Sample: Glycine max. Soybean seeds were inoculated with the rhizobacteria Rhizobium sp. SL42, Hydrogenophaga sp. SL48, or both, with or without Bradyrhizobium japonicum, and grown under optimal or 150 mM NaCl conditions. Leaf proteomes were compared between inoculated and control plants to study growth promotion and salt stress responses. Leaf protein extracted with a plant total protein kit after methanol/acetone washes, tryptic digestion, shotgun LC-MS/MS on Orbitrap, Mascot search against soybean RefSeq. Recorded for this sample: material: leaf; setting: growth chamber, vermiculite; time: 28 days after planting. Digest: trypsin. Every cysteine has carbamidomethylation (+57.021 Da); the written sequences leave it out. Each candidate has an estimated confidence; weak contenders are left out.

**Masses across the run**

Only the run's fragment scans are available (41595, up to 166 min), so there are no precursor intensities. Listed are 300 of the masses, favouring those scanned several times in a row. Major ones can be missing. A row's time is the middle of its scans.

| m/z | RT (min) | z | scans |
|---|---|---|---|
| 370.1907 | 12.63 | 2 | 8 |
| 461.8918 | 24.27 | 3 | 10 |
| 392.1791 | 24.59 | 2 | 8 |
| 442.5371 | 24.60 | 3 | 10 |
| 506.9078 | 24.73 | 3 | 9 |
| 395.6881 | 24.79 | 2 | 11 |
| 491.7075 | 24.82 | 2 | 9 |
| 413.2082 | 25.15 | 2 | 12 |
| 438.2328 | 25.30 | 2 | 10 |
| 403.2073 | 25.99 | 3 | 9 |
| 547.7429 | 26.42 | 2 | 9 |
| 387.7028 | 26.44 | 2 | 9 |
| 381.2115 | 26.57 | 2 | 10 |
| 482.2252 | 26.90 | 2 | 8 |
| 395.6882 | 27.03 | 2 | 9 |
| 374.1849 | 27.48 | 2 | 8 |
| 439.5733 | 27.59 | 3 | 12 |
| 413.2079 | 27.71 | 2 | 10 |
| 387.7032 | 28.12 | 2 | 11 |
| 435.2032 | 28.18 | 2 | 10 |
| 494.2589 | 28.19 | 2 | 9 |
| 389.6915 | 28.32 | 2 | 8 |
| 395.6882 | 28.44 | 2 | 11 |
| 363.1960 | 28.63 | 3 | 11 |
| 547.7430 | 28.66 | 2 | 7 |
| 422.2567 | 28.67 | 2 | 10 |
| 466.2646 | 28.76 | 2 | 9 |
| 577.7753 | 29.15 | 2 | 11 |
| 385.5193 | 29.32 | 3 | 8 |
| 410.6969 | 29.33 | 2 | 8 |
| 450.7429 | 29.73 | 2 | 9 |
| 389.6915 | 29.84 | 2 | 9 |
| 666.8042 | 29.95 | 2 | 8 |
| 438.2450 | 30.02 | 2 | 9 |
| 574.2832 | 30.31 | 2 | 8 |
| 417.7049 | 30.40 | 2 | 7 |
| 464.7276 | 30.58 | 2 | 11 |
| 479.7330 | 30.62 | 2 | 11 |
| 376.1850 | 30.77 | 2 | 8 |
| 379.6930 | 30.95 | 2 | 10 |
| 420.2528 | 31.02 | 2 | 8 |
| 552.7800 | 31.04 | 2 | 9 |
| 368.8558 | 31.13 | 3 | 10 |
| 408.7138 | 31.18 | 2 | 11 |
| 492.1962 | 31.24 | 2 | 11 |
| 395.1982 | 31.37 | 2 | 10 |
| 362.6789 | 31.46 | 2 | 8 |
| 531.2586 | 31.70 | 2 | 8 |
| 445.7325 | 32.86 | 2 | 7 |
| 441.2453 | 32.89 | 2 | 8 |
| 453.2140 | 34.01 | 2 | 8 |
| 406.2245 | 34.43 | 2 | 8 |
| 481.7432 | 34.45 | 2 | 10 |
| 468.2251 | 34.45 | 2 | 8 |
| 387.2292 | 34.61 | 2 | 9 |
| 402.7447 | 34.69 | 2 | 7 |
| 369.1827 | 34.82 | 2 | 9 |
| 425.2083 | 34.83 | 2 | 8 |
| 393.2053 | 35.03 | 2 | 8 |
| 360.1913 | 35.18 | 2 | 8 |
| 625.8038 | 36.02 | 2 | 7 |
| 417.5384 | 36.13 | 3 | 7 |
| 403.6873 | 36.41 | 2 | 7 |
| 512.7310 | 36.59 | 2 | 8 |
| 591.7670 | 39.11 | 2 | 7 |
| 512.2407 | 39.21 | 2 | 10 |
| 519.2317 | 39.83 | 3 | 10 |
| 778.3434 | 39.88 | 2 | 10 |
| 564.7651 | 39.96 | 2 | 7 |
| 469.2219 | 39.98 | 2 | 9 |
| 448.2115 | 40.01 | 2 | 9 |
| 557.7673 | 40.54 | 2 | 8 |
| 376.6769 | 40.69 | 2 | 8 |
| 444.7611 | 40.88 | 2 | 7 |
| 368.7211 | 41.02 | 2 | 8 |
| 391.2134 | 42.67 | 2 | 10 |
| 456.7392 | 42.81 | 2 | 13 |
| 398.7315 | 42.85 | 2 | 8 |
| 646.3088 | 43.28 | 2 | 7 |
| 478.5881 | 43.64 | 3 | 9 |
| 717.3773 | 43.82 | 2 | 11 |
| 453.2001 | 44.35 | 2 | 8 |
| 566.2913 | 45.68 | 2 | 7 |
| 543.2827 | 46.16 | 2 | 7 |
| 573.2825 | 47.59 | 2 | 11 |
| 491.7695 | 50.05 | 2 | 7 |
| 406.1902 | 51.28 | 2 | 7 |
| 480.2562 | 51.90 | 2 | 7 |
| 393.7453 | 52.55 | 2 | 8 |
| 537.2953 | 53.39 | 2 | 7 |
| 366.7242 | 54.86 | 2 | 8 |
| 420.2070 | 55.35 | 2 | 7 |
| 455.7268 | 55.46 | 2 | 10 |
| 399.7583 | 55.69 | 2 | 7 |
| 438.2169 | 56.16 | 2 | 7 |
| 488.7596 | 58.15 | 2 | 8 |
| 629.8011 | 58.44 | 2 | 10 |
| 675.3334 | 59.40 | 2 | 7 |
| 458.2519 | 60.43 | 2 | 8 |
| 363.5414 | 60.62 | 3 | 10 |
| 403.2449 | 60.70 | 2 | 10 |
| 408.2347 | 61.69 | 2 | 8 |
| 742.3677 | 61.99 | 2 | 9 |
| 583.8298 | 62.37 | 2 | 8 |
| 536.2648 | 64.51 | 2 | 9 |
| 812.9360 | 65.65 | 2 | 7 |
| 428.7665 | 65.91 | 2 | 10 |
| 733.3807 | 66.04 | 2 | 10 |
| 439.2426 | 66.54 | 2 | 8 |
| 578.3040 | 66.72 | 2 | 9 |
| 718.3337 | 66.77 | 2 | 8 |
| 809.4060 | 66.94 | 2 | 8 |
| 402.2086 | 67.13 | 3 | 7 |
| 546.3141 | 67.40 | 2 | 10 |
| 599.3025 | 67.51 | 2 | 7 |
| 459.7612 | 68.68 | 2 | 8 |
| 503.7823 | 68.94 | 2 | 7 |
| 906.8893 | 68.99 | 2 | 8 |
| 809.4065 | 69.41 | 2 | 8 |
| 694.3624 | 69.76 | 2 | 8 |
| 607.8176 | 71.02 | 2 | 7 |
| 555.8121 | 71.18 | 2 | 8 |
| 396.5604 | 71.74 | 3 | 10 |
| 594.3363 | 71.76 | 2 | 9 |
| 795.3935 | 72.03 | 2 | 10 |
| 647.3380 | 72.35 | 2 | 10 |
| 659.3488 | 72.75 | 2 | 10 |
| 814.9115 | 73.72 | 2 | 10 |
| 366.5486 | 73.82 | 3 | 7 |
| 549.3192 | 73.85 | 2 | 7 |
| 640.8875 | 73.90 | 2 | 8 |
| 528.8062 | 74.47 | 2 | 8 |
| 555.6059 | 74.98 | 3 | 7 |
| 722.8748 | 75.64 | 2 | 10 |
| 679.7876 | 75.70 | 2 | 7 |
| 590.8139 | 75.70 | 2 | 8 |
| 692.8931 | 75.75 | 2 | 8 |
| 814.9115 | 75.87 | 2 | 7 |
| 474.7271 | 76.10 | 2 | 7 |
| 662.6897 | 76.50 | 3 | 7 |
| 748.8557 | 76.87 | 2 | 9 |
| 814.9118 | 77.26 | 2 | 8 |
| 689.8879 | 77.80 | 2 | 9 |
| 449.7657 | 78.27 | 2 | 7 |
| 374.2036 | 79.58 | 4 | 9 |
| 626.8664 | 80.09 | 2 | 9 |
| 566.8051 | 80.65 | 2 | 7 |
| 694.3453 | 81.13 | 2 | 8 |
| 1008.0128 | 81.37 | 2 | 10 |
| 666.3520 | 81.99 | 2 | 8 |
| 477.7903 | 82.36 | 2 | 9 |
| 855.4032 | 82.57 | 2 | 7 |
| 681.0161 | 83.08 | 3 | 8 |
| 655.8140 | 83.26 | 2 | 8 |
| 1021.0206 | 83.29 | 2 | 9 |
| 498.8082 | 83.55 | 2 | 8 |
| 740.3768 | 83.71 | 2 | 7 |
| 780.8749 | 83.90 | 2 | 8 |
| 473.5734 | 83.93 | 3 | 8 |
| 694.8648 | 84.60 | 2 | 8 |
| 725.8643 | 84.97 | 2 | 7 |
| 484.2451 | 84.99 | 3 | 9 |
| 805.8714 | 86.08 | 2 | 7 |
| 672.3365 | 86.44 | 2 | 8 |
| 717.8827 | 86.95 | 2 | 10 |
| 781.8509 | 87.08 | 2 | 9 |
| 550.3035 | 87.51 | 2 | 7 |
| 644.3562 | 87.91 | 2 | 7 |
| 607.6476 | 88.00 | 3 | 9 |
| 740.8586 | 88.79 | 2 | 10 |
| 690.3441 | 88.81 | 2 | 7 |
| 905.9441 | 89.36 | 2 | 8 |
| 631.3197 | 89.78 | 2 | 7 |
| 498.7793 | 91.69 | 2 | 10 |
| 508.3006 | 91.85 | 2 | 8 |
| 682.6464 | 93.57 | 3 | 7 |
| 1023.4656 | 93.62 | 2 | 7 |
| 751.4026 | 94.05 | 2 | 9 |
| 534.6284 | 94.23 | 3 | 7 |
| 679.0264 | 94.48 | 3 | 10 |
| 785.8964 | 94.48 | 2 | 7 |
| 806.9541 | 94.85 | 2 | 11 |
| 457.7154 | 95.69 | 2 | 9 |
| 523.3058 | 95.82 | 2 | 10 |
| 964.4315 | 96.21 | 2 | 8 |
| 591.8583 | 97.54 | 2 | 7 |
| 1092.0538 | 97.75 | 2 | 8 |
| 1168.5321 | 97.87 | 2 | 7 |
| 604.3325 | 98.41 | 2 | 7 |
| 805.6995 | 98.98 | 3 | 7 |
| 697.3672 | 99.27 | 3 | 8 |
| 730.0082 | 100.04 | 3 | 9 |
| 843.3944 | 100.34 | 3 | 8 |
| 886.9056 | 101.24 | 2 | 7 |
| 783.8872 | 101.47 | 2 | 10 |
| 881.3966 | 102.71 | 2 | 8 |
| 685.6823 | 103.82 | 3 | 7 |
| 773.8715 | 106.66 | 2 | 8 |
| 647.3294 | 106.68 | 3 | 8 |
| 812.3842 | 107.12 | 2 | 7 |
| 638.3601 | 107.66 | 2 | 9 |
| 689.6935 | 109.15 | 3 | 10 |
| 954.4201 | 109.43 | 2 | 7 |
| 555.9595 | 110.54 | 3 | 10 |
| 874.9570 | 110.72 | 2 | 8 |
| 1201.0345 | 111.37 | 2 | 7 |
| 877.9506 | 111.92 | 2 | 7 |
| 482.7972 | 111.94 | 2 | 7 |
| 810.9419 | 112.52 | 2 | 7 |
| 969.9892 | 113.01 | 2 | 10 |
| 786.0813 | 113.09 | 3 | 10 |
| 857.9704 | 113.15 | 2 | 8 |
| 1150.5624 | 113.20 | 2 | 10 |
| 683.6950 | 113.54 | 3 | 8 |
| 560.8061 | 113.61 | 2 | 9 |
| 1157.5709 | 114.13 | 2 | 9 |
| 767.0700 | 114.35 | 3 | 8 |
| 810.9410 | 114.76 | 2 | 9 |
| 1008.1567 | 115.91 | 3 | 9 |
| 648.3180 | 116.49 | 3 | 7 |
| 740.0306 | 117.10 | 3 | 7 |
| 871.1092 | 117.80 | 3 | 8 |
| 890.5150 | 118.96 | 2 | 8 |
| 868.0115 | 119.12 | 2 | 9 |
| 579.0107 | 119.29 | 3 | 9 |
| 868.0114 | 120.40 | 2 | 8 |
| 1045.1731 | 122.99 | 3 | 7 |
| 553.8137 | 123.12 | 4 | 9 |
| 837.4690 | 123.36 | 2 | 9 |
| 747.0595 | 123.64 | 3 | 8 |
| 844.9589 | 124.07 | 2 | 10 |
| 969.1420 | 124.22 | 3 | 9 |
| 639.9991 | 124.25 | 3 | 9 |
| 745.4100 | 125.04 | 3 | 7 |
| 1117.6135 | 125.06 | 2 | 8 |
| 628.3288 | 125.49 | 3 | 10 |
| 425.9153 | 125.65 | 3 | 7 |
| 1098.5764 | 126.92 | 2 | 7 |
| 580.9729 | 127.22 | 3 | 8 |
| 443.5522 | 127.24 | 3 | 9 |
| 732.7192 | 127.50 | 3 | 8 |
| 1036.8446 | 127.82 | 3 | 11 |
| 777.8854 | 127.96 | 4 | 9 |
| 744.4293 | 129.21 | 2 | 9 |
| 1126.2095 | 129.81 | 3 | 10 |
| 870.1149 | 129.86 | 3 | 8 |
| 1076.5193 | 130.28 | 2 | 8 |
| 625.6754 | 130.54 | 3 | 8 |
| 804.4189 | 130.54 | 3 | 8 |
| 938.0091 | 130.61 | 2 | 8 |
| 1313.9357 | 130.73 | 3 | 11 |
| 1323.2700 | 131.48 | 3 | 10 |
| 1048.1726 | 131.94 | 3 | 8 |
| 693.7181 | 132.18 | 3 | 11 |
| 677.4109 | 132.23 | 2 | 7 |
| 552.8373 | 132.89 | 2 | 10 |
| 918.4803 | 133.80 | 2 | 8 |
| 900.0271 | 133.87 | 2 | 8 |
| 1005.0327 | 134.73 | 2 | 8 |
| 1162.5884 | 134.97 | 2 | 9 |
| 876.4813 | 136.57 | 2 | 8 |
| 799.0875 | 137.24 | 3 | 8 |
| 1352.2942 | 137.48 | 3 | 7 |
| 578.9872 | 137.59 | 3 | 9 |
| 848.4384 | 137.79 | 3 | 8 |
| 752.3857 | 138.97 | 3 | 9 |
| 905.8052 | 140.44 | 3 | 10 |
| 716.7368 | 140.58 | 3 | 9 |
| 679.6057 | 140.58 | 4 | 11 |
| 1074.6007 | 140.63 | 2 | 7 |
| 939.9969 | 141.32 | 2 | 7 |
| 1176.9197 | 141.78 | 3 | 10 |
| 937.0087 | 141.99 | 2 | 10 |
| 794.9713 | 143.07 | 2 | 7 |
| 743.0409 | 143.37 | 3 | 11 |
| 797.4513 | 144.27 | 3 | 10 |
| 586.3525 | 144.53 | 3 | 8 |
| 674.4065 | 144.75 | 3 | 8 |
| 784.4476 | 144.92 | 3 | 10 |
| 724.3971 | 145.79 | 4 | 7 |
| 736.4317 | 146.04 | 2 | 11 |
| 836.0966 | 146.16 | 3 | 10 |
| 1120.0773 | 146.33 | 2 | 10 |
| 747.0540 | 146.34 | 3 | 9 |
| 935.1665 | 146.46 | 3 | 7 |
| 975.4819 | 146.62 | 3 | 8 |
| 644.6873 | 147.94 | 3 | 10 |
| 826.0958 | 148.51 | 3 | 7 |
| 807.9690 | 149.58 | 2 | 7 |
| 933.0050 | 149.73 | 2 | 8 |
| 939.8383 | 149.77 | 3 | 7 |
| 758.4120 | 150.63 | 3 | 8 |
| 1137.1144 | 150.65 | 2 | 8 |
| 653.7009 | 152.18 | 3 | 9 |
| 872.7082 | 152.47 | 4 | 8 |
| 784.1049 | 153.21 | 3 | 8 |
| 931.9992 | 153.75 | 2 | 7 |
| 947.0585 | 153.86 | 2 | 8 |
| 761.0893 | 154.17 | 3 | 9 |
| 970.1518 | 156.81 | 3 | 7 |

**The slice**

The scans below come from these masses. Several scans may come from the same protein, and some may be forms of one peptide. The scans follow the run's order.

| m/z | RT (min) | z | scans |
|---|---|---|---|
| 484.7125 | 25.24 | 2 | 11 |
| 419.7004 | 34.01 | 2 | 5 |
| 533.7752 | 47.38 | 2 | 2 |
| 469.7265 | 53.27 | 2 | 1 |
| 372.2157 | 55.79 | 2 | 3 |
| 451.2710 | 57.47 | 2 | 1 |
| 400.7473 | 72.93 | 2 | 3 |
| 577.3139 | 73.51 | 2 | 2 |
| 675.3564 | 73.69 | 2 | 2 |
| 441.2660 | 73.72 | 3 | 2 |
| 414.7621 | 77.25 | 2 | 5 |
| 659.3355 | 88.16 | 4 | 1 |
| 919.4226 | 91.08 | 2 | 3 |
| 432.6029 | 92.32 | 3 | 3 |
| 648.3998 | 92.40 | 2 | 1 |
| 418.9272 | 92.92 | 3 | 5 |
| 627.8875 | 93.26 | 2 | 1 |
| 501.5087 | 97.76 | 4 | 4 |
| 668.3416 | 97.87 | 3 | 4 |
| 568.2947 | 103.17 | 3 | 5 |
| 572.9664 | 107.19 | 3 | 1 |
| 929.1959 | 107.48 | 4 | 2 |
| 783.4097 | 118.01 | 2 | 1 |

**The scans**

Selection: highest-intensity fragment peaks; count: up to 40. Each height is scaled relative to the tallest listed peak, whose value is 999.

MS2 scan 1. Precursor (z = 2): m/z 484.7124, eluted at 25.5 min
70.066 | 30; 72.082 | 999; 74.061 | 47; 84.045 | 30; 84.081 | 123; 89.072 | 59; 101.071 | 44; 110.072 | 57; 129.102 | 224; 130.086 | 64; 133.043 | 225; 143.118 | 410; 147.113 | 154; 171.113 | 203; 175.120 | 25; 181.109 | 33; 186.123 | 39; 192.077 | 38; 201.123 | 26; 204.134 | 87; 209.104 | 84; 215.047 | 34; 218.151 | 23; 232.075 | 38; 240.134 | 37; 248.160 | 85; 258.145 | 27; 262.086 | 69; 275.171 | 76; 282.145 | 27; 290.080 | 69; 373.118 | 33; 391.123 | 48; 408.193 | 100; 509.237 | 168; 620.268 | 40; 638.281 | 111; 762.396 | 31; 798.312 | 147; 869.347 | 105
Putative IDs: {"VACETCTK": "99%"}
Source protein: S-adenosylmethionine synthase (LOC100787994, I1MHR0)
Annotated peaks: 72.082 imm(V); 74.061 imm(T); 84.045 imm(E-H2O); 84.081 imm(K-NH3); 129.102 y(1)-H2O; 130.086 y(1)-NH3; 133.043 imm(C(cam)); 143.118 a(2); 147.113 y(1); 171.113 b(2); 232.075 internal AC; 248.160 y(2); 262.086 internal TC; 290.080 internal CE; 408.193 y(3); 509.237 y(4); 620.268 y(5)-H2O; 638.281 y(5); 798.312 y(6); 869.347 y(7)

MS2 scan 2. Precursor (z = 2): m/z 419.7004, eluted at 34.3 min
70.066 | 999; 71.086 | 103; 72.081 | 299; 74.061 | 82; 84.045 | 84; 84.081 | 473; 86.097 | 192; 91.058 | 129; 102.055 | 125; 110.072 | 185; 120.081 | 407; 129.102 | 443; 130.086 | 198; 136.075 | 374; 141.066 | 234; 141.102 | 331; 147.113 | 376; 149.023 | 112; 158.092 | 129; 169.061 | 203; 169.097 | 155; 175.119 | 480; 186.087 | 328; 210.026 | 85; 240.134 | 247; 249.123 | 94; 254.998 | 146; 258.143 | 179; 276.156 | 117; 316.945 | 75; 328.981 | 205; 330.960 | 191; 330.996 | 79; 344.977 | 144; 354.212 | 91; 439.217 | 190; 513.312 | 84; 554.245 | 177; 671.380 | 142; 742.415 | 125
Putative IDs: {"ANVDYEK": "99%"}
Source protein: S-adenosylmethionine synthase (LOC100787994, I1MHR0)
Annotated peaks: 72.081 imm(V); 84.045 imm(E-H2O); 84.081 imm(K-NH3); 102.055 imm(E); 129.102 y(1)-H2O; 130.086 y(1)-NH3; 136.075 imm(Y); 147.113 y(1); 158.092 a(2); 169.061 b(2)-NH3; 186.087 b(2); 258.143 y(2)-H2O; 276.156 y(2); 439.217 y(3); 554.245 y(4)

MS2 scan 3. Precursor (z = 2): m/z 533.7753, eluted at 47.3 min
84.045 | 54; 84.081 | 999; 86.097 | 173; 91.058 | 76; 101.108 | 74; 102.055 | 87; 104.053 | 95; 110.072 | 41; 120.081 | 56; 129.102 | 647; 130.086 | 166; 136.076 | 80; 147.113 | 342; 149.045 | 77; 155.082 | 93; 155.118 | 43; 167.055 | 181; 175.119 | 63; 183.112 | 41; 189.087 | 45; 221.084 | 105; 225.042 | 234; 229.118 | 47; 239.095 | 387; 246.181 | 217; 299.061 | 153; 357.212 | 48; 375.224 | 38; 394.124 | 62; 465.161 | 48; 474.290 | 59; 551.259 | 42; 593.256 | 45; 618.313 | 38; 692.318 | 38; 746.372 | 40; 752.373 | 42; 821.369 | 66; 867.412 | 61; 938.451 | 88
Putative IDs: {"KADYDVEVK": "99%"}
Source protein: MD-2-related lipid-recognition domain-containing protein (LOC100306050, C6SXR8)
Annotated peaks: 84.045 imm(E-H2O); 84.081 imm(K-NH3); 101.108 a(1); 102.055 imm(E); 129.102 y(1)-H2O; 130.086 y(1)-NH3; 136.076 imm(Y); 147.113 y(1); 183.112 b(2)-NH3; 246.181 y(2); 357.212 y(3)-H2O; 375.224 y(3); 394.124 internal DYD; 465.161 internal ADYD; 474.290 y(4); 593.256 b(5); 692.318 b(6); 752.373 y(6); 821.369 b(7); 867.412 y(7); 938.451 y(8)

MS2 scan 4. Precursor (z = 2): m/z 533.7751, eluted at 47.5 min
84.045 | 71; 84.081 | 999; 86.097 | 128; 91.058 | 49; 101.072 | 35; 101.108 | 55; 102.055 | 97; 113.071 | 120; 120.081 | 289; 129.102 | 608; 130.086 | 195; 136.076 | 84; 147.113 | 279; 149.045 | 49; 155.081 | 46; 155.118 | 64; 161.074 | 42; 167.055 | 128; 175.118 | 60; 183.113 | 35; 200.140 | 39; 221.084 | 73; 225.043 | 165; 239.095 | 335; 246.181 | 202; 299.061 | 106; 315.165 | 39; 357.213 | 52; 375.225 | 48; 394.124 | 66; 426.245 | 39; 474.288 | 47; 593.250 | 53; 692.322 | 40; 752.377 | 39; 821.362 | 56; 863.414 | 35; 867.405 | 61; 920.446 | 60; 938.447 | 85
Same precursor as scan 3 and at about the same time. Shared peaks include that scan's b(7), y(1), y(2), y(3), y(4), y(6), y(7) and y(8).
Putative IDs: {"KADYDVEVK": "99%"}
Source protein: MD-2-related lipid-recognition domain-containing protein (LOC100306050, C6SXR8)
Annotated peaks: 84.045 imm(E-H2O); 84.081 imm(K-NH3); 101.108 a(1); 102.055 imm(E); 129.102 y(1)-H2O; 130.086 y(1)-NH3; 136.076 imm(Y); 147.113 y(1); 183.113 b(2)-NH3; 200.140 b(2); 246.181 y(2); 315.165 b(3); 357.213 y(3)-H2O; 375.225 y(3); 394.124 internal DYD; 474.288 y(4); 593.250 b(5); 692.322 b(6); 752.377 y(6); 821.362 b(7); 867.405 y(7); 920.446 b(8); 938.447 y(8)

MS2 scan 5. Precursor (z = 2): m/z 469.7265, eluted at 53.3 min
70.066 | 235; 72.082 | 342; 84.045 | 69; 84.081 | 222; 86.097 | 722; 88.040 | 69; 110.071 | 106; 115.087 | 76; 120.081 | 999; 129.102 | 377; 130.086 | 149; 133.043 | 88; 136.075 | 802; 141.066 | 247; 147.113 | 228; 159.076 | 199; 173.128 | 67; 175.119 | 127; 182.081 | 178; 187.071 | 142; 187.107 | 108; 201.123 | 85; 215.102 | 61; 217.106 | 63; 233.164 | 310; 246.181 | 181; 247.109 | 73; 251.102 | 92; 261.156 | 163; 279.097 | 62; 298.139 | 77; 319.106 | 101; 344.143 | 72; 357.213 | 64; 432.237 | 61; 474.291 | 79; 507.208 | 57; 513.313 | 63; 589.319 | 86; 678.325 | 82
Compared with scan 4, the neutral mass is about 128.10 Da lighter. The peaks in common include that scan's y(1), y(2) and y(4). Moved by the same mass: that scan's b(3) to 187.071 (b(2) here).
Putative IDs: {"ADYDVEVK": "99%"}
Source protein: MD-2-related lipid-recognition domain-containing protein (LOC100306050, C6SXR8)
Annotated peaks: 72.082 imm(V); 84.045 imm(E-H2O); 84.081 imm(K-NH3); 88.040 imm(D); 129.102 y(1)-H2O; 130.086 y(1)-NH3; 136.075 imm(Y); 147.113 y(1); 159.076 a(2); 187.071 b(2); 246.181 y(2); 344.143 internal DVE; 357.213 y(3)-H2O; 474.291 y(4); 507.208 internal YDVE; 589.319 y(5)

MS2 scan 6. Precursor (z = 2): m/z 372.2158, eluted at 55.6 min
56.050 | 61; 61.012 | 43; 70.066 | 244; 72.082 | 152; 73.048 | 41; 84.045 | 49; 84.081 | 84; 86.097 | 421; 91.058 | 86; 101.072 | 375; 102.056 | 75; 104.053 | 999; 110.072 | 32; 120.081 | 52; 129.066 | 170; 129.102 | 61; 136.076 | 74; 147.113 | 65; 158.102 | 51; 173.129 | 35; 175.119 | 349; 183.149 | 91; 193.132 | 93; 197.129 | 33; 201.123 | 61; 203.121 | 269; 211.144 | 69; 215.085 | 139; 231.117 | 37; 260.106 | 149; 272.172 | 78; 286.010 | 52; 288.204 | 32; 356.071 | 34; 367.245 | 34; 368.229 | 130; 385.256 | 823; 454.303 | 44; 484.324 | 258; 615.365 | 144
Putative IDs: {"GAMVPIR": "99%"}
Source protein: S-adenosylmethionine synthase (LOC100787994, I1MHR0)
Annotated peaks: 70.066 imm(P); 72.082 imm(V); 86.097 imm(L/I); 101.072 a(2); 104.053 imm(M); 129.066 b(2); 175.119 y(1); 183.149 internal PI-CO; 197.129 internal VP; 203.121 internal MV-CO; 211.144 internal PI; 231.117 internal MV; 260.106 b(3); 288.204 y(2); 367.245 y(3)-H2O; 368.229 y(3)-NH3; 385.256 y(3); 484.324 y(4); 615.365 y(5)

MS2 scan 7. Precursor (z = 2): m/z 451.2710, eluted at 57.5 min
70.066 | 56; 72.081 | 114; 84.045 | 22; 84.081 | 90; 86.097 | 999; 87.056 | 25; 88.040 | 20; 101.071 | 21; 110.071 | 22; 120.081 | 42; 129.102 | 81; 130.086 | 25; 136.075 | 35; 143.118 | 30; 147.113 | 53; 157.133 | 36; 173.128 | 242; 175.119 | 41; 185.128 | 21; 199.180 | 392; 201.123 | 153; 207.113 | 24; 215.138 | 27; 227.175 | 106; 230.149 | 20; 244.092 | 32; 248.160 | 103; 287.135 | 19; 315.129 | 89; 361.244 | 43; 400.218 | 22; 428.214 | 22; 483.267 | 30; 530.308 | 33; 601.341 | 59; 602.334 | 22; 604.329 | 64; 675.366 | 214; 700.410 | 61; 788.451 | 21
Putative IDs: {"LLAEKAEK": "65%"}
Annotated peaks: 84.045 imm(E-H2O); 84.081 imm(K-NH3); 86.097 imm(L/I); 129.102 y(1)-H2O; 130.086 y(1)-NH3; 147.113 y(1); 157.133 internal LA-CO; 185.128 internal LA; 199.180 a(2); 227.175 b(2); 400.218 internal AEKA; 604.329 y(5); 675.366 y(6); 788.451 y(7)

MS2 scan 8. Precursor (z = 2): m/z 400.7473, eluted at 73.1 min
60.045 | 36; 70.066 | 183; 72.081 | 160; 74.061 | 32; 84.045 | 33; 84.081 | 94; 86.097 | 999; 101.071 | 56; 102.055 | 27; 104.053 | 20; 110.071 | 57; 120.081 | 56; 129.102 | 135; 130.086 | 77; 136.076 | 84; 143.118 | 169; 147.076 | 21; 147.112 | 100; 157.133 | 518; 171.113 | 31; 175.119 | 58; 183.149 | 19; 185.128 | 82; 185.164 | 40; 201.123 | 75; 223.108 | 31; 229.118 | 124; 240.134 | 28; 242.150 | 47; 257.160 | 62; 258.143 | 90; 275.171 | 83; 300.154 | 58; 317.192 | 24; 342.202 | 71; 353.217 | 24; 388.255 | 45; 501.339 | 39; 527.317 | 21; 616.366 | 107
Putative IDs: {"ALDLLQK": "85%"}
Source protein: Pyruvate kinase (LOC100818193, I1LDJ1)
Annotated peaks: 84.045 imm(Q-NH3); 84.081 imm(K-NH3); 86.097 imm(L/I); 101.071 imm(Q); 129.102 y(1)-H2O; 130.086 y(1)-NH3; 147.112 y(1); 157.133 a(2); 185.128 b(2); 201.123 internal LD-CO; 229.118 internal LD; 242.150 internal LQ; 257.160 y(2)-H2O; 258.143 y(2)-NH3; 275.171 y(2); 300.154 b(3); 342.202 internal LDL; 388.255 y(3); 501.339 y(4); 616.366 y(5)

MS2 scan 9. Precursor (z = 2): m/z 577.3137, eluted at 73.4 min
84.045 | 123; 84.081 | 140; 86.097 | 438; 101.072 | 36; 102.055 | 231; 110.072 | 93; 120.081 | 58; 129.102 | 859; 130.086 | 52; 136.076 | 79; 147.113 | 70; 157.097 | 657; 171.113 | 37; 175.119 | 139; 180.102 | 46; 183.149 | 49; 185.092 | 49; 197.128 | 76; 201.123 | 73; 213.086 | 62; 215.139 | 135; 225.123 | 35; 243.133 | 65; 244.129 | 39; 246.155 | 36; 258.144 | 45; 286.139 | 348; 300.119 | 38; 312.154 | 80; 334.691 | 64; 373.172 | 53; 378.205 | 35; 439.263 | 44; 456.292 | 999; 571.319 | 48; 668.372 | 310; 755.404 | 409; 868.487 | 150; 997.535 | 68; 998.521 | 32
Putative IDs: {"GVEISPDPIAR": "99%"}
Source protein: MD-2-related lipid-recognition domain-containing protein (LOC100306050, C6SXR8)
Annotated peaks: 84.045 imm(E-H2O); 86.097 imm(L/I); 102.055 imm(E); 129.102 a(2); 157.097 b(2); 175.119 y(1); 185.092 internal SP; 201.123 internal IS; 213.086 internal PD; 215.139 internal EI-CO; 225.123 internal EI-H2O; 243.133 internal EI; 246.155 y(2); 258.144 a(3); 286.139 b(3); 300.119 internal SPD; 334.691 y(6)++; 378.205 y(7)++; 439.263 y(4)-NH3; 456.292 y(4); 571.319 y(5); 668.372 y(6); 755.404 y(7); 868.487 y(8); 997.535 y(9)

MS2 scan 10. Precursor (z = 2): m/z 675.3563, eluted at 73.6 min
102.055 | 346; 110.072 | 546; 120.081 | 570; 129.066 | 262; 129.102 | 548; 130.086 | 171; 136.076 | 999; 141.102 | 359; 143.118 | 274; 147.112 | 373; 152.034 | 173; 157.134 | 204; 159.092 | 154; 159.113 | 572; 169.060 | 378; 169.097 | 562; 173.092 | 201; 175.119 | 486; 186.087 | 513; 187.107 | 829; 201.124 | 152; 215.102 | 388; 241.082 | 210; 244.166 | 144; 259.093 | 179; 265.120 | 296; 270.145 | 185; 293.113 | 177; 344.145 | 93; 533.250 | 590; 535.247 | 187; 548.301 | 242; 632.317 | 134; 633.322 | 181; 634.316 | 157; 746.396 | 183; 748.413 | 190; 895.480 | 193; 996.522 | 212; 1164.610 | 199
Putative IDs: {"GQPATFSIAATTGK": "90%"}
Source protein: MD-2-related lipid-recognition domain-containing protein (LOC100306050, C6SXR8)
Annotated peaks: 120.081 imm(F); 129.102 y(1)-H2O; 130.086 y(1)-NH3; 147.112 y(1); 169.060 b(2)-NH3; 186.087 b(2); 187.107 y(2)-NH3; 270.145 internal PAT; 548.301 y(6); 748.413 y(8); 895.480 y(9); 996.522 y(10); 1164.610 y(12)

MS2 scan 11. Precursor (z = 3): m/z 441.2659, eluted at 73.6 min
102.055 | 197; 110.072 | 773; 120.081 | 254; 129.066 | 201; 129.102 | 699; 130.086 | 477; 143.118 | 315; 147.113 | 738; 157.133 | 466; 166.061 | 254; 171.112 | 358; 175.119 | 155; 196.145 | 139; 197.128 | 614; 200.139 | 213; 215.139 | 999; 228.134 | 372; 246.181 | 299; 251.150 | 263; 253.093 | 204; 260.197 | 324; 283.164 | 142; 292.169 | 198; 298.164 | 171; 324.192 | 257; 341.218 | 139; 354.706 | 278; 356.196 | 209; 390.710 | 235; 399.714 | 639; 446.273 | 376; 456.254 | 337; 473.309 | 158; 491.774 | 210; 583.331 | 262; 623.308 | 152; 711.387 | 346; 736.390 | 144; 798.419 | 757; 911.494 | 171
Putative IDs: {"IHDKEILNIVK": "99%"}
Source protein: a variant or close relative of S-adenosylmethionine synthase (LOC100787994, I1MHR0)
Annotated peaks: 102.055 imm(E); 110.072 imm(H); 129.102 y(1)-H2O; 130.086 y(1)-NH3; 147.113 y(1); 246.181 y(2); 251.150 b(2); 341.218 internal ILN; 473.309 y(4); 623.308 b(5); 736.390 b(6)

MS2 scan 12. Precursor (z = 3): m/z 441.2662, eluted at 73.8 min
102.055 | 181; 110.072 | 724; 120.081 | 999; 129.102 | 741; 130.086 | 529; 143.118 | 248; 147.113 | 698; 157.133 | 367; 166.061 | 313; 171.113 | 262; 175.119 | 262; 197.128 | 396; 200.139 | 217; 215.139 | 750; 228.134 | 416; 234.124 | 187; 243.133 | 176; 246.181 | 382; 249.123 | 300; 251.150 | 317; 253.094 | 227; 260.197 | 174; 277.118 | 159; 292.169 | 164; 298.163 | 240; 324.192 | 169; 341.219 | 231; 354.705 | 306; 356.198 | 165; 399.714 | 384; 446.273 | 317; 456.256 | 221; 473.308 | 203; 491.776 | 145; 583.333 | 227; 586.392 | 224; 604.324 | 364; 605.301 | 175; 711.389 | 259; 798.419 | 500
The same precursor as scan 11 and at about the same time. The peaks in common include that scan's b(2), y(1), y(2) and y(4).
Putative IDs: {"IHDKEILNIVK": "99%"}
Source protein: a variant or close relative of S-adenosylmethionine synthase (LOC100787994, I1MHR0)
Annotated peaks: 102.055 imm(E); 110.072 imm(H); 129.102 y(1)-H2O; 130.086 y(1)-NH3; 147.113 y(1); 246.181 y(2); 251.150 b(2); 341.219 internal ILN; 473.308 y(4); 586.392 y(5); 605.301 b(5)-H2O

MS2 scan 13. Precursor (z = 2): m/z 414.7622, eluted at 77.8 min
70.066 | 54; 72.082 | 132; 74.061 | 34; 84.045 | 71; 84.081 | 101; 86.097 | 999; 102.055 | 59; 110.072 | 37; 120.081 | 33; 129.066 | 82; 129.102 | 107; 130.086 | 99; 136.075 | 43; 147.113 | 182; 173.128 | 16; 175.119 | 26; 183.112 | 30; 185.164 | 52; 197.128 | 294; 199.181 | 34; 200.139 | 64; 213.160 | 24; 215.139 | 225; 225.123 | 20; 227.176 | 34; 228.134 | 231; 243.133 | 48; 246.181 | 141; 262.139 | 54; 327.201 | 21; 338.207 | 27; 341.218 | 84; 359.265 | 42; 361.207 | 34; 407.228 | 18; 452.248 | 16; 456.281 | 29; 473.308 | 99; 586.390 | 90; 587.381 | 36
Relative to scan 11, this peptide measures about 493.27 Da lighter. The peaks in common include scan 11's y(1), y(2) and y(4).
Putative IDs: {"EILNIVK": "95%"}
Source protein: a variant or close relative of S-adenosylmethionine synthase (LOC100787994, I1MHR0)
Annotated peaks: 72.082 imm(V); 84.045 imm(E-H2O); 84.081 imm(K-NH3); 86.097 imm(L/I); 102.055 a(1); 129.102 y(1)-H2O; 130.086 y(1)-NH3; 147.113 y(1); 185.164 internal IV-CO; 199.181 internal IL-CO; 200.139 internal LN-CO; 213.160 internal IV; 215.139 a(2); 225.123 b(2)-H2O; 227.176 internal IL; 228.134 internal LN; 243.133 b(2); 246.181 y(2); 327.201 internal NIV; 338.207 b(3)-H2O; 341.218 internal ILN; 359.265 y(3); 452.248 b(4)-H2O; 456.281 y(4)-NH3; 473.308 y(4); 586.390 y(5)

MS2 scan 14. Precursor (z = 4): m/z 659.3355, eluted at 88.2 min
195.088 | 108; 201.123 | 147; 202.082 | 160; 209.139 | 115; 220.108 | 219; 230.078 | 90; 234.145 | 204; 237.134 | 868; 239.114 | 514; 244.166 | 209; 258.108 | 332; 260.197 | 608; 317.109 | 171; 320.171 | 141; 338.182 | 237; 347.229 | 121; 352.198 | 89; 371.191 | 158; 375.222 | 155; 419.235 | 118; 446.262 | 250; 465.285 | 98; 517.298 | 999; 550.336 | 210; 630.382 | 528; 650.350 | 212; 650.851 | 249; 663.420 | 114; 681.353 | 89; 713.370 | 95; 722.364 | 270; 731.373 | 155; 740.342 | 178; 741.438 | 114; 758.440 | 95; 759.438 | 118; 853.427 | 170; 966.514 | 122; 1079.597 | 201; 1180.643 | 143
Putative IDs: {"VHTVLISTQHDETVSNDQIAADLK": "90%"}
Source protein: a variant or close relative of S-adenosylmethionine synthase (LOC100787994, I1MHR0)
Annotated peaks: 201.123 internal TV; 202.082 internal SN; 209.139 a(2); 230.078 internal ND; 237.134 b(2); 258.108 internal AAD; 260.197 y(2); 317.109 internal SND; 320.171 b(3)-H2O; 338.182 b(3); 371.191 internal IAAD; 375.222 y(3); 446.262 y(4); 517.298 y(5); 550.336 b(5); 630.382 y(6); 663.420 b(6); 722.364 b(13)-H2O++; 731.373 b(13)++; 758.440 y(7)
Probably co-isolated: HTLIIYDDLSK (2+, m/z 659.36): 234.145 y(2); 239.114 b(2); 347.229 y(3); 352.198 b(3); 465.285 b(4); 740.342 y(6); 853.427 y(7); 966.514 y(8); 1079.597 y(9); 1180.643 y(10)

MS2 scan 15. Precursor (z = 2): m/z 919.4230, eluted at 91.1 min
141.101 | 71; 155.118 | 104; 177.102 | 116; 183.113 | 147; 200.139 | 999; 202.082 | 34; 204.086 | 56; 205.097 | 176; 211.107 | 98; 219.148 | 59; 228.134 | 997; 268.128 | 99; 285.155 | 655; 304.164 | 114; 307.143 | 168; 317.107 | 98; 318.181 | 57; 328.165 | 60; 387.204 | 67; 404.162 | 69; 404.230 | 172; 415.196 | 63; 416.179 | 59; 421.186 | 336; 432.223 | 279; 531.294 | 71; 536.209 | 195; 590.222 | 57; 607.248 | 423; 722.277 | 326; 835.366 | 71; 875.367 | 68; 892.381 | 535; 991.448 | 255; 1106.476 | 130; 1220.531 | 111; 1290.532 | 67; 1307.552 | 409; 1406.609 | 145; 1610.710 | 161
Putative IDs: {"NIGFVSNDVGLDADNCK": "99%"}
Source protein: a variant or close relative of S-adenosylmethionine synthase (LOC100787994, I1MHR0)
Annotated peaks: 177.102 internal GF-CO; 200.139 a(2); 202.082 internal SN; 205.097 internal GF; 211.107 b(2)-NH3; 228.134 b(2); 268.128 b(3)-NH3; 285.155 b(3); 304.164 internal GFV; 307.143 y(2); 317.107 internal SND; 318.181 internal IGF; 404.162 y(3)-NH3; 404.230 a(4); 415.196 b(4)-NH3; 416.179 internal VSND; 421.186 y(3); 432.223 b(4); 531.294 b(5); 536.209 y(4); 590.222 y(5)-NH3; 607.248 y(5); 722.277 y(6); 835.366 y(7); 892.381 y(8); 991.448 y(9); 1106.476 y(10); 1290.532 y(12)-NH3; 1307.552 y(12); 1406.609 y(13); 1610.710 y(15)

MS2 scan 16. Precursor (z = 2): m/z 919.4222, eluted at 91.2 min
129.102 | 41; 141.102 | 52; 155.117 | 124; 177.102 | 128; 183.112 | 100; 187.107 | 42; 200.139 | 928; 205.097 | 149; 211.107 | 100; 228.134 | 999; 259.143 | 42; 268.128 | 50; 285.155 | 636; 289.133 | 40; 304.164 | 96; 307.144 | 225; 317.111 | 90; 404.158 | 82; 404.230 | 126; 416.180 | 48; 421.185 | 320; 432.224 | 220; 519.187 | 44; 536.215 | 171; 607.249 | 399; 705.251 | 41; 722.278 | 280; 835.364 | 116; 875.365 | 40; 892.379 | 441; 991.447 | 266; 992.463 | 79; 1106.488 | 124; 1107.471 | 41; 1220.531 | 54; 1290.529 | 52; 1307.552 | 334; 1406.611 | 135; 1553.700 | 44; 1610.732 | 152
The same precursor as scan 15 and at about the same time. Shared peaks include that scan's y(6), y(7), y(8), y(9), y(10), y(12), y(13) and y(15).
Putative IDs: {"NIGFVSNDVGLDADNCK": "99%"}
Source protein: a variant or close relative of S-adenosylmethionine synthase (LOC100787994, I1MHR0)
Annotated peaks: 129.102 y(1)-H2O; 177.102 internal GF-CO; 187.107 internal VS; 200.139 a(2); 205.097 internal GF; 211.107 b(2)-NH3; 228.134 b(2); 268.128 b(3)-NH3; 285.155 b(3); 289.133 y(2)-H2O; 304.164 internal GFV; 307.144 y(2); 317.111 internal SND; 404.158 y(3)-NH3; 404.230 a(4); 416.180 internal VSND; 421.185 y(3); 432.224 b(4); 519.187 y(4)-NH3; 536.215 y(4); 607.249 y(5); 705.251 y(6)-NH3; 722.278 y(6); 835.364 y(7); 875.365 y(8)-NH3; 892.379 y(8); 991.447 y(9); 1106.488 y(10); 1220.531 y(11); 1290.529 y(12)-NH3; 1307.552 y(12); 1406.611 y(13); 1553.700 y(14); 1610.732 y(15)

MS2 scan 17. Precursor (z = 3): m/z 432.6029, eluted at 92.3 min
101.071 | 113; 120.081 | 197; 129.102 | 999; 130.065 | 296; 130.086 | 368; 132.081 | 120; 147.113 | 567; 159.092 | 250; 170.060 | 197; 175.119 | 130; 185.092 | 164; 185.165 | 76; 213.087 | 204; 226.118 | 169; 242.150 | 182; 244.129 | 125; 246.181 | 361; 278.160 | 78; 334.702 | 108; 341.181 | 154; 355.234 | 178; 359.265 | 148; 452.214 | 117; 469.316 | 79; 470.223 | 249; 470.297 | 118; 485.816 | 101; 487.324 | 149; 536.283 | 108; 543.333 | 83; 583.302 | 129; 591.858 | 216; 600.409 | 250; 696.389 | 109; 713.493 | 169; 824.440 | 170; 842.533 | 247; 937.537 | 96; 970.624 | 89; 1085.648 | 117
Putative IDs: {"IPDKEILQIVK": "65%", "IPDKEILQLVK": "30%"}
Source protein: a variant or close relative of S-adenosylmethionine synthase (LOC100787994, I1MHR0)
Annotated peaks under the best match: 101.071 imm(Q); 129.102 y(1)-H2O; 130.086 y(1)-NH3; 147.113 y(1); 185.092 internal PD-CO; 213.087 internal PD; 242.150 internal LQ; 244.129 internal DK; 246.181 y(2); 341.181 internal PDK; 355.234 internal ILQ; 359.265 y(3); 469.316 y(4)-H2O; 470.223 internal PDKE; 470.297 y(4)-NH3; 485.816 y(8)++; 487.324 y(4); 543.333 y(9)++; 583.302 b(5); 591.858 y(10)++; 600.409 y(5); 696.389 b(6); 713.493 y(6); 842.533 y(7); 937.537 b(8); 970.624 y(8); 1085.648 y(9)

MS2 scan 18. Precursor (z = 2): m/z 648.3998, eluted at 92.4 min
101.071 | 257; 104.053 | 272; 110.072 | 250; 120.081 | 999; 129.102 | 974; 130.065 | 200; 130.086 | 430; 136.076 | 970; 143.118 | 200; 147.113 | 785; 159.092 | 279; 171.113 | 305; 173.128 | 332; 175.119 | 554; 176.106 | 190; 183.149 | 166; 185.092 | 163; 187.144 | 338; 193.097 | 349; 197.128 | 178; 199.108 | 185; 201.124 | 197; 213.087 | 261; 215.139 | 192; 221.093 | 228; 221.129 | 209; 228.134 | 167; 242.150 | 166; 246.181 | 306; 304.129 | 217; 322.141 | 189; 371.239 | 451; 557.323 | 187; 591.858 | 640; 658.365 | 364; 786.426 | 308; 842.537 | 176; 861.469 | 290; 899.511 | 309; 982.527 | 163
Putative IDs: {"IPDKEILQIVK": "60%", "IPDKEILQLVK": "30%"}
Source protein: a variant or close relative of S-adenosylmethionine synthase (LOC100787994, I1MHR0)
Annotated peaks under the best match: 101.071 imm(Q); 129.102 y(1)-H2O; 130.086 y(1)-NH3; 147.113 y(1); 183.149 a(2); 246.181 y(2); 591.858 y(10)++; 842.537 y(7)

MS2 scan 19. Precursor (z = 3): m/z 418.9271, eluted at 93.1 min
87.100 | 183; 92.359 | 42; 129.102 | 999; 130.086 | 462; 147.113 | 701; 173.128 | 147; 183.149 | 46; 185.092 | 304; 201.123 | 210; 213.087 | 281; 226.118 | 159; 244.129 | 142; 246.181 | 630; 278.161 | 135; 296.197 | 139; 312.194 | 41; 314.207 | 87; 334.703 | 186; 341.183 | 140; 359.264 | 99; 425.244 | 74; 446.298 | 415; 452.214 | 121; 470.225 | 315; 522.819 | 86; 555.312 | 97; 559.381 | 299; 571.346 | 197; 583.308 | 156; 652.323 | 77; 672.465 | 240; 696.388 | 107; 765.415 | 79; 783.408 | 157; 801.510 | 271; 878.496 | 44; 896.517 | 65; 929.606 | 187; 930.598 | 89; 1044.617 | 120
Putative IDs: {"IPDKEILSIVK": "99%"}
Source protein: S-adenosylmethionine synthase (LOC100787994, I1MHR0)
Annotated peaks: 129.102 y(1)-H2O; 130.086 y(1)-NH3; 147.113 y(1); 173.128 internal LS-CO; 183.149 a(2); 185.092 internal PD-CO; 201.123 internal LS; 213.087 internal PD; 244.129 internal DK; 246.181 y(2); 296.197 internal ILS-H2O; 314.207 internal ILS; 341.183 internal PDK; 359.264 y(3); 446.298 y(4); 470.225 internal PDKE; 522.819 y(9)++; 555.312 a(5); 559.381 y(5); 571.346 y(10)++; 583.308 b(5); 672.465 y(6); 696.388 b(6); 801.510 y(7); 878.496 b(8)-H2O; 896.517 b(8); 929.606 y(8)

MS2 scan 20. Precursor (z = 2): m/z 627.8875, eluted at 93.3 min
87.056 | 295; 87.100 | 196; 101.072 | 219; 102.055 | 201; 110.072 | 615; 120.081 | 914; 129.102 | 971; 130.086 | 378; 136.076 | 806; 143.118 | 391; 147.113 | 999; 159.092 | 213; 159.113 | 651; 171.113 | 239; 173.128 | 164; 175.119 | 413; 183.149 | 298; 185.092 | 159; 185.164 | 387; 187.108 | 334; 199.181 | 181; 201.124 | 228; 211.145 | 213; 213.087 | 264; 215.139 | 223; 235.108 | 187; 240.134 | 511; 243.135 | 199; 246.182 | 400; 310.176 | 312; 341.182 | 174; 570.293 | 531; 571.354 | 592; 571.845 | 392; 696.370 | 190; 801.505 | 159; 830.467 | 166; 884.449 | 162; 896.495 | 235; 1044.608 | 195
The same neutral mass as scan 19, in a different charge state and at about the same time. The peaks in common include scan 19's y(1), y(2), y(7) and y(10)++.
Putative IDs: {"IPDKEILSIVK": "99%"}
Source protein: S-adenosylmethionine synthase (LOC100787994, I1MHR0)
Annotated peaks: 102.055 imm(E); 129.102 y(1)-H2O; 130.086 y(1)-NH3; 147.113 y(1); 183.149 a(2); 211.145 b(2); 246.182 y(2); 341.182 internal PDK; 571.354 y(10)++; 801.505 y(7); 896.495 b(8)

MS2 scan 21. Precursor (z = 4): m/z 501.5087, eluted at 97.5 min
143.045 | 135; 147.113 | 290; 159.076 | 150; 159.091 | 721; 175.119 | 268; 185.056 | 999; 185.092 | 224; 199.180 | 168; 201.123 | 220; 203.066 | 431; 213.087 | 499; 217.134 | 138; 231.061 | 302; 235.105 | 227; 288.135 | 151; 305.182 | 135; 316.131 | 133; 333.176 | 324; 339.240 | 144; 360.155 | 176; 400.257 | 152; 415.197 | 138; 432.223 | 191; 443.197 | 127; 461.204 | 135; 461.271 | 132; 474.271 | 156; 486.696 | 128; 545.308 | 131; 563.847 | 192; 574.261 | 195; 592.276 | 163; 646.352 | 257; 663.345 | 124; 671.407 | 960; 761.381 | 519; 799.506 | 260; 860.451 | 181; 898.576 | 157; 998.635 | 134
Putative IDs: {"DDPDFTWEVVKPLKGEK": "99%"}
Source protein: S-adenosylmethionine synthase (LOC100787994, I1MHR0)
Annotated peaks: 147.113 y(1); 159.091 imm(W); 203.066 a(2); 231.061 b(2); 333.176 y(3); 339.240 internal KPL; 360.155 internal PDF; 400.257 y(7)++; 415.197 internal WEV; 461.204 internal PDFT; 461.271 y(4); 563.847 y(10)++; 671.407 y(6); 799.506 y(7); 898.576 y(8)

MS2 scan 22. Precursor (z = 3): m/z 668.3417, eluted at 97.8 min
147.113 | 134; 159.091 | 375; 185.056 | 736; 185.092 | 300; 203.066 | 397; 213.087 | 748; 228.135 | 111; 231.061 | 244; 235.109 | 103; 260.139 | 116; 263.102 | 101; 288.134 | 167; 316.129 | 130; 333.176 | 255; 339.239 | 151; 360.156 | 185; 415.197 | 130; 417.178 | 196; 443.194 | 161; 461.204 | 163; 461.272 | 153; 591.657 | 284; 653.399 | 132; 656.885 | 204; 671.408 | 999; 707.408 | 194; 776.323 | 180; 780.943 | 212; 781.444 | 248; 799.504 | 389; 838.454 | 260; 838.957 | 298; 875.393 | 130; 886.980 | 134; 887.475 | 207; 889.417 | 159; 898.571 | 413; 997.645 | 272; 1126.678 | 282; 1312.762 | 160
Same neutral mass as scan 21, at another charge and at about the same time. The peaks in common include scan 21's b(2), y(1), y(3), y(4), y(6), y(7) and y(8).
Putative IDs: {"DDPDFTWEVVKPLKGEK": "99%"}
Source protein: S-adenosylmethionine synthase (LOC100787994, I1MHR0)
Annotated peaks: 147.113 y(1); 159.091 imm(W); 185.092 internal DP-CO; 203.066 a(2); 213.087 internal DP; 231.061 b(2); 235.109 internal DF-CO; 260.139 internal TW-CO; 263.102 internal DF; 288.134 internal TW; 316.129 internal WE; 333.176 y(3); 339.239 internal KPL; 360.156 internal PDF; 415.197 internal WEV; 417.178 internal TWE; 461.204 internal PDFT; 461.272 y(4); 591.657 y(15)+++; 653.399 y(6)-H2O; 656.885 y(11)++; 671.408 y(6); 707.408 y(12)++; 776.323 internal PDFTWE; 780.943 y(13)++; 781.444 y(13)++ M+1; 799.504 y(7); 838.454 y(14)++; 838.957 y(14)++ M+1; 886.980 y(15)++; 887.475 y(15)++ M+1; 898.571 y(8); 997.645 y(9); 1126.678 y(10); 1312.762 y(11)

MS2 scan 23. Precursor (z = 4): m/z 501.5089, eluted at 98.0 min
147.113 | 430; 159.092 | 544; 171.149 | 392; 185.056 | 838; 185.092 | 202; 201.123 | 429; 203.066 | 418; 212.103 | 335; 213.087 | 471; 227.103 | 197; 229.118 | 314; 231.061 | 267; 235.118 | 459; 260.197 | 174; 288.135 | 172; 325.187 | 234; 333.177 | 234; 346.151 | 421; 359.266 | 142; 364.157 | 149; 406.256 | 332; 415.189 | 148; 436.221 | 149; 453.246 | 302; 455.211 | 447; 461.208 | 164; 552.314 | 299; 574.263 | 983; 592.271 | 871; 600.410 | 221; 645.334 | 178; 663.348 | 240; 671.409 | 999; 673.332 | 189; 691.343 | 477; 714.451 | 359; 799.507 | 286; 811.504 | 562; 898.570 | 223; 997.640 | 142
Same precursor as scan 21 and at about the same time. Shared peaks include scan 21's b(2), y(1), y(3), y(6), y(7) and y(8).
Putative IDs: {"DDPDFTWEVVKPLKGEK": "90%"}
Source protein: S-adenosylmethionine synthase (LOC100787994, I1MHR0)
Annotated peaks: 147.113 y(1); 159.092 imm(W); 203.066 a(2); 231.061 b(2); 333.177 y(3); 671.409 y(6); 799.507 y(7); 898.570 y(8); 997.640 y(9)

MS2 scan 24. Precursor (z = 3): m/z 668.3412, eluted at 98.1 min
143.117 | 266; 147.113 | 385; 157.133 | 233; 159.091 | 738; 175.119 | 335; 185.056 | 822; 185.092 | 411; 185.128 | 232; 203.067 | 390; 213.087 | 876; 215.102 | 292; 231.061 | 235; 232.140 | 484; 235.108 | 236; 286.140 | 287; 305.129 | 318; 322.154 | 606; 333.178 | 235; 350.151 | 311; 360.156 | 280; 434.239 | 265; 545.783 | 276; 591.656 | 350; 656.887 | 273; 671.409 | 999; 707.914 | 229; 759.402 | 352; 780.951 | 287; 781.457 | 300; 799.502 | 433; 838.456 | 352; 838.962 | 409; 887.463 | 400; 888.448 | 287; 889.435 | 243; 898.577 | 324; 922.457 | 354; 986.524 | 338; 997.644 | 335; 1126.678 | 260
Same precursor as scan 22 and at about the same time. Shared peaks include scan 22's y(7), y(8), y(9), y(10), y(11)++, y(13)++, y(14)++ and y(15)+++.
Putative IDs: {"DDPDFTWEVVKPLKGEK": "99%"}
Source protein: S-adenosylmethionine synthase (LOC100787994, I1MHR0)
Annotated peaks: 147.113 y(1); 159.091 imm(W); 203.067 a(2); 231.061 b(2); 333.178 y(3); 360.156 internal PDF; 591.656 y(15)+++; 656.887 y(11)++; 671.409 y(6); 780.951 y(13)++; 781.457 y(13)++ M+1; 799.502 y(7); 838.456 y(14)++; 838.962 y(14)++ M+1; 898.577 y(8); 997.644 y(9); 1126.678 y(10)

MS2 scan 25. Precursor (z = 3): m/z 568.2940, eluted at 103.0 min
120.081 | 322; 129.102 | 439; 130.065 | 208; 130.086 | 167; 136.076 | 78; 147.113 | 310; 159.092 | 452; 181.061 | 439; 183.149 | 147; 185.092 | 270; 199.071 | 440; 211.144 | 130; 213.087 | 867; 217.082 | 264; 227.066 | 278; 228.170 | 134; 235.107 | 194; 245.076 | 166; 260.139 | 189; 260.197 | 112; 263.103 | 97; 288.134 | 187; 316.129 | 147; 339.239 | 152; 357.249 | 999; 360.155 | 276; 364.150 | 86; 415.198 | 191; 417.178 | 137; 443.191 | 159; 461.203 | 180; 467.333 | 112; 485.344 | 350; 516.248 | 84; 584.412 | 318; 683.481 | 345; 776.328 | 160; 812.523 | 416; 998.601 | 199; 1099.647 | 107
Putative IDs: {"EDPDFTWEVVKPLK": "99%"}
Source protein: a variant or close relative of S-adenosylmethionine synthase (LOC100787994, I1MHR0)
Annotated peaks: 120.081 imm(F); 129.102 y(1)-H2O; 130.086 y(1)-NH3; 147.113 y(1); 159.092 imm(W); 183.149 internal PL-CO; 185.092 internal DP-CO; 211.144 internal PL; 213.087 internal DP; 217.082 a(2); 227.066 b(2)-H2O; 228.170 internal VK; 235.107 internal DF-CO; 245.076 b(2); 260.139 internal TW-CO; 260.197 y(2); 263.103 internal DF; 288.134 internal TW; 316.129 internal WE; 339.239 y(3)-H2O; 357.249 y(3); 360.155 internal PDF; 364.150 internal DFT; 415.198 internal WEV; 417.178 internal TWE; 461.203 internal PDFT; 467.333 y(4)-H2O; 485.344 y(4); 516.248 internal TWEV; 584.412 y(5); 683.481 y(6); 776.328 internal PDFTWE; 812.523 y(7); 998.601 y(8); 1099.647 y(9)

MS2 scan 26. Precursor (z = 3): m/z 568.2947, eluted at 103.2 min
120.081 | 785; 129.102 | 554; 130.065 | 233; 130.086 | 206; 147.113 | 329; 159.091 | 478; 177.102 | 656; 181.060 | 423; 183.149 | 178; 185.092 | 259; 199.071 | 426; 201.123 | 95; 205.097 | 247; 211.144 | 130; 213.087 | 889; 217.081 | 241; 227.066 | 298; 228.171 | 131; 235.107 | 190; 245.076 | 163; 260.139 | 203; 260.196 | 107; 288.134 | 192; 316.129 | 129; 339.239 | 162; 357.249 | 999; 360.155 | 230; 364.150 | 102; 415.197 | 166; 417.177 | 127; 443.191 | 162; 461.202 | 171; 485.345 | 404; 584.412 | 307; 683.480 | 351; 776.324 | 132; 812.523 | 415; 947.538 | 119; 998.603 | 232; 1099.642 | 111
The same precursor as scan 25 and at about the same time. Recurring here: that scan's y(2), y(3), y(4), y(5), y(6), y(7), y(8) and y(9).
Putative IDs: {"EDPDFTWEVVKPLK": "99%"}
Source protein: a variant or close relative of S-adenosylmethionine synthase (LOC100787994, I1MHR0)
Annotated peaks: 120.081 imm(F); 129.102 y(1)-H2O; 130.086 y(1)-NH3; 147.113 y(1); 159.091 imm(W); 183.149 internal PL-CO; 185.092 internal DP-CO; 211.144 internal PL; 213.087 internal DP; 217.081 a(2); 227.066 b(2)-H2O; 228.171 internal VK; 245.076 b(2); 260.139 internal TW-CO; 260.196 y(2); 288.134 internal TW; 316.129 internal WE; 339.239 y(3)-H2O; 357.249 y(3); 360.155 internal PDF; 364.150 internal DFT; 415.197 internal WEV; 417.177 internal TWE; 461.202 internal PDFT; 485.345 y(4); 584.412 y(5); 683.480 y(6); 776.324 internal PDFTWE; 812.523 y(7); 998.603 y(8); 1099.642 y(9)

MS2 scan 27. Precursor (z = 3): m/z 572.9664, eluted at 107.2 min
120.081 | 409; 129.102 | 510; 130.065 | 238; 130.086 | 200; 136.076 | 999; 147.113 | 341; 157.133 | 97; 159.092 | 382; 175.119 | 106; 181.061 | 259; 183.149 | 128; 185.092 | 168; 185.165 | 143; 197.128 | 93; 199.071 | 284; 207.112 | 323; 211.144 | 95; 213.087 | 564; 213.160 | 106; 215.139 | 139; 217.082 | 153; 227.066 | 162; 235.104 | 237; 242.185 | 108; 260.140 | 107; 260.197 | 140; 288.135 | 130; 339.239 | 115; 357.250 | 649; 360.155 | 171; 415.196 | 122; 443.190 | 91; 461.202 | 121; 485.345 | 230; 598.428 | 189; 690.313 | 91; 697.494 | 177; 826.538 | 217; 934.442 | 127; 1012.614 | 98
Putative IDs: {"EDPDFTWEVIKPLK": "99%"}
Source protein: a variant or close relative of S-adenosylmethionine synthase (LOC100787994, I1MHR0)
Annotated peaks: 120.081 imm(F); 129.102 y(1)-H2O; 130.086 y(1)-NH3; 147.113 y(1); 159.092 imm(W); 217.082 a(2); 227.066 b(2)-H2O; 242.185 y(2)-H2O; 260.197 y(2); 339.239 y(3)-H2O; 357.250 y(3); 360.155 internal PDF; 415.196 internal WEV; 461.202 internal PDFT; 485.345 y(4); 598.428 y(5); 697.494 y(6); 826.538 y(7); 1012.614 y(8)

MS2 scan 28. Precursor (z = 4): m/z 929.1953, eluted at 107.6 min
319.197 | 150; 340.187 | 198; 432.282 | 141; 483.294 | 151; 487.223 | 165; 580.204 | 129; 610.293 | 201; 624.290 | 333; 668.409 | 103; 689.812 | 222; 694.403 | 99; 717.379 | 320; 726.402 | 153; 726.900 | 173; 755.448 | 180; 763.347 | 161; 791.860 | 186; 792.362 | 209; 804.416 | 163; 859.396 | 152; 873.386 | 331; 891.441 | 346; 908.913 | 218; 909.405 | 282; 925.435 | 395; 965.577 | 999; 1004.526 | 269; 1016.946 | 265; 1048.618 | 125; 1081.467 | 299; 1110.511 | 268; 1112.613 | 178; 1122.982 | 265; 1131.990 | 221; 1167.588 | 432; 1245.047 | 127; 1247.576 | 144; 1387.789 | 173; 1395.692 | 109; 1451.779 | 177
Putative IDs: {"RPEEIGAGDQGHMFGYATDETPELM(ox)PLSHVLATK": "99%"}
Source protein: S-adenosylmethionine synthase (LOC100787994, I1MHR0)
Annotated peaks: 319.197 y(3); 340.187 internal PEL; 432.282 y(4); 483.294 y(9)++; 487.223 internal PELM(ox); 624.290 b(12)++; 668.409 y(6); 689.812 b(13)++; 694.403 y(13)-CH4SO++; 726.402 y(13)++; 726.900 y(13)++ M+1; 755.448 y(7); 763.347 b(14)++; 791.860 b(15)++; 792.362 b(15)++ M+1; 873.386 b(16)++; 908.913 b(17)++; 925.435 b(9); 965.577 y(9); 1016.946 b(19)++; 1048.618 y(10)-CH4SO; 1081.467 b(20)++; 1110.511 b(11); 1112.613 y(10); 1122.982 b(21)-H2O++; 1131.990 b(21)++; 1245.047 b(23)++; 1247.576 b(12); 1387.789 y(13)-CH4SO; 1451.779 y(13)

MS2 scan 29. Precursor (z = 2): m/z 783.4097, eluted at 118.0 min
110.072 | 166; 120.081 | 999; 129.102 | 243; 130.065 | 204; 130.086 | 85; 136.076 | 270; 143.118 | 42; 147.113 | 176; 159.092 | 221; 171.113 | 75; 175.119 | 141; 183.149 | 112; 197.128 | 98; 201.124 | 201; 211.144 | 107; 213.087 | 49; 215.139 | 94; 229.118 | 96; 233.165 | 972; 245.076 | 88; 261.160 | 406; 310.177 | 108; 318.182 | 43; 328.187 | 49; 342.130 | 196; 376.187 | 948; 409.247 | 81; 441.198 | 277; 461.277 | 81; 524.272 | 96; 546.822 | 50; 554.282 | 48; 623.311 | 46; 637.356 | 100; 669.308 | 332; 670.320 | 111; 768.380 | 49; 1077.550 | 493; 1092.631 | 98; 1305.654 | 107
Putative IDs: {"FIDIPDEVLDVYK": "99%"}
Source protein: tryptophan synthase (LOC100802258, I1LWZ0)
Annotated peaks: 120.081 imm(F); 129.102 y(1)-H2O; 130.086 y(1)-NH3; 136.076 imm(Y); 147.113 y(1); 183.149 internal IP-CO; 201.124 internal ID-CO; 211.144 internal IP; 213.087 internal PD; 229.118 internal ID; 233.165 a(2); 245.076 internal DE; 261.160 b(2); 310.177 y(2); 328.187 internal VLD; 342.130 internal PDE; 376.187 b(3); 409.247 y(3); 441.198 internal DIPD; 524.272 y(4); 554.282 internal PDEVL; 637.356 y(5); 669.308 internal PDEVLD; 1077.550 y(9); 1305.654 y(11)

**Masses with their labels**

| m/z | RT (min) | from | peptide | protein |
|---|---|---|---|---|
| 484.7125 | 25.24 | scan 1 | VACETCTK | S-adenosylmethionine synthase (I1MHR0) |
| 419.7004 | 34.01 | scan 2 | ANVDYEK | S-adenosylmethionine synthase (I1MHR0) |
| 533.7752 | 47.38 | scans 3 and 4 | KADYDVEVK | MD-2-related lipid-recognition domain-containing protein (C6SXR8) |
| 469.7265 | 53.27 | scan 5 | ADYDVEVK | MD-2-related lipid-recognition domain-containing protein (C6SXR8) |
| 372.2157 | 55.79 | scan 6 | GAMVPIR | S-adenosylmethionine synthase (I1MHR0) |
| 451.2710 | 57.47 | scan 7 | LLAEKAEK (uncertain) | - |
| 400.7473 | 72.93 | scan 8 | ALDLLQK | Pyruvate kinase (I1LDJ1) |
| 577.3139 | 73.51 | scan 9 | GVEISPDPIAR | MD-2-related lipid-recognition domain-containing protein (C6SXR8) |
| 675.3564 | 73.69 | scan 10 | GQPATFSIAATTGK | MD-2-related lipid-recognition domain-containing protein (C6SXR8) |
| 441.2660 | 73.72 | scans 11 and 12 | IHDKEILNIVK | a variant or close relative of S-adenosylmethionine synthase (I1MHR0) |
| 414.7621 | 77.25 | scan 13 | EILNIVK | a variant or close relative of S-adenosylmethionine synthase (I1MHR0) |
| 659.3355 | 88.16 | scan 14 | VHTVLISTQHDETVSNDQIAADLK | a variant or close relative of S-adenosylmethionine synthase (I1MHR0) |
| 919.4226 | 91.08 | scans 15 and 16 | NIGFVSNDVGLDADNCK | a variant or close relative of S-adenosylmethionine synthase (I1MHR0) |
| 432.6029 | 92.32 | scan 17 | IPDKEILQIVK (I or L uncertain) | a variant or close relative of S-adenosylmethionine synthase (I1MHR0) |
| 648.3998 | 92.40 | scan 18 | IPDKEILQIVK (I or L uncertain) | a variant or close relative of S-adenosylmethionine synthase (I1MHR0) |
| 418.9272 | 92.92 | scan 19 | IPDKEILSIVK | S-adenosylmethionine synthase (I1MHR0) |
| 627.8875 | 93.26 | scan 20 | IPDKEILSIVK | S-adenosylmethionine synthase (I1MHR0) |
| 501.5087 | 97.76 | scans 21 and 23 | DDPDFTWEVVKPLKGEK | S-adenosylmethionine synthase (I1MHR0) |
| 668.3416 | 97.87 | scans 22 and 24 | DDPDFTWEVVKPLKGEK | S-adenosylmethionine synthase (I1MHR0) |
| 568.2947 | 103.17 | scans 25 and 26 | EDPDFTWEVVKPLK | a variant or close relative of S-adenosylmethionine synthase (I1MHR0) |
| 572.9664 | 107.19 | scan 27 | EDPDFTWEVIKPLK | a variant or close relative of S-adenosylmethionine synthase (I1MHR0) |
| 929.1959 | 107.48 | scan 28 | RPEEIGAGDQGHMFGYATDETPELM(ox)PLSHVLATK | S-adenosylmethionine synthase (I1MHR0) |
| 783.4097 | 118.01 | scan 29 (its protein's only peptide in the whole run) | FIDIPDEVLDVYK | tryptophan synthase (I1LWZ0) (rests on one peptide) |

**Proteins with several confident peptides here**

- Scans 1, 2, 6, 11, 12, 13, 14, 15, 16, 17, 18, 19, 20, 21, 22, 23, 24, 25, 26, 27 and 28: 13 peptides of S-adenosylmethionine synthase (LOC100787994, I1MHR0) or of its close relatives.
- Scans 3, 4, 5, 9 and 10: 4 peptides of MD-2-related lipid-recognition domain-containing protein (LOC100306050, C6SXR8). These scans cover residues 34-67 of its 154 residues.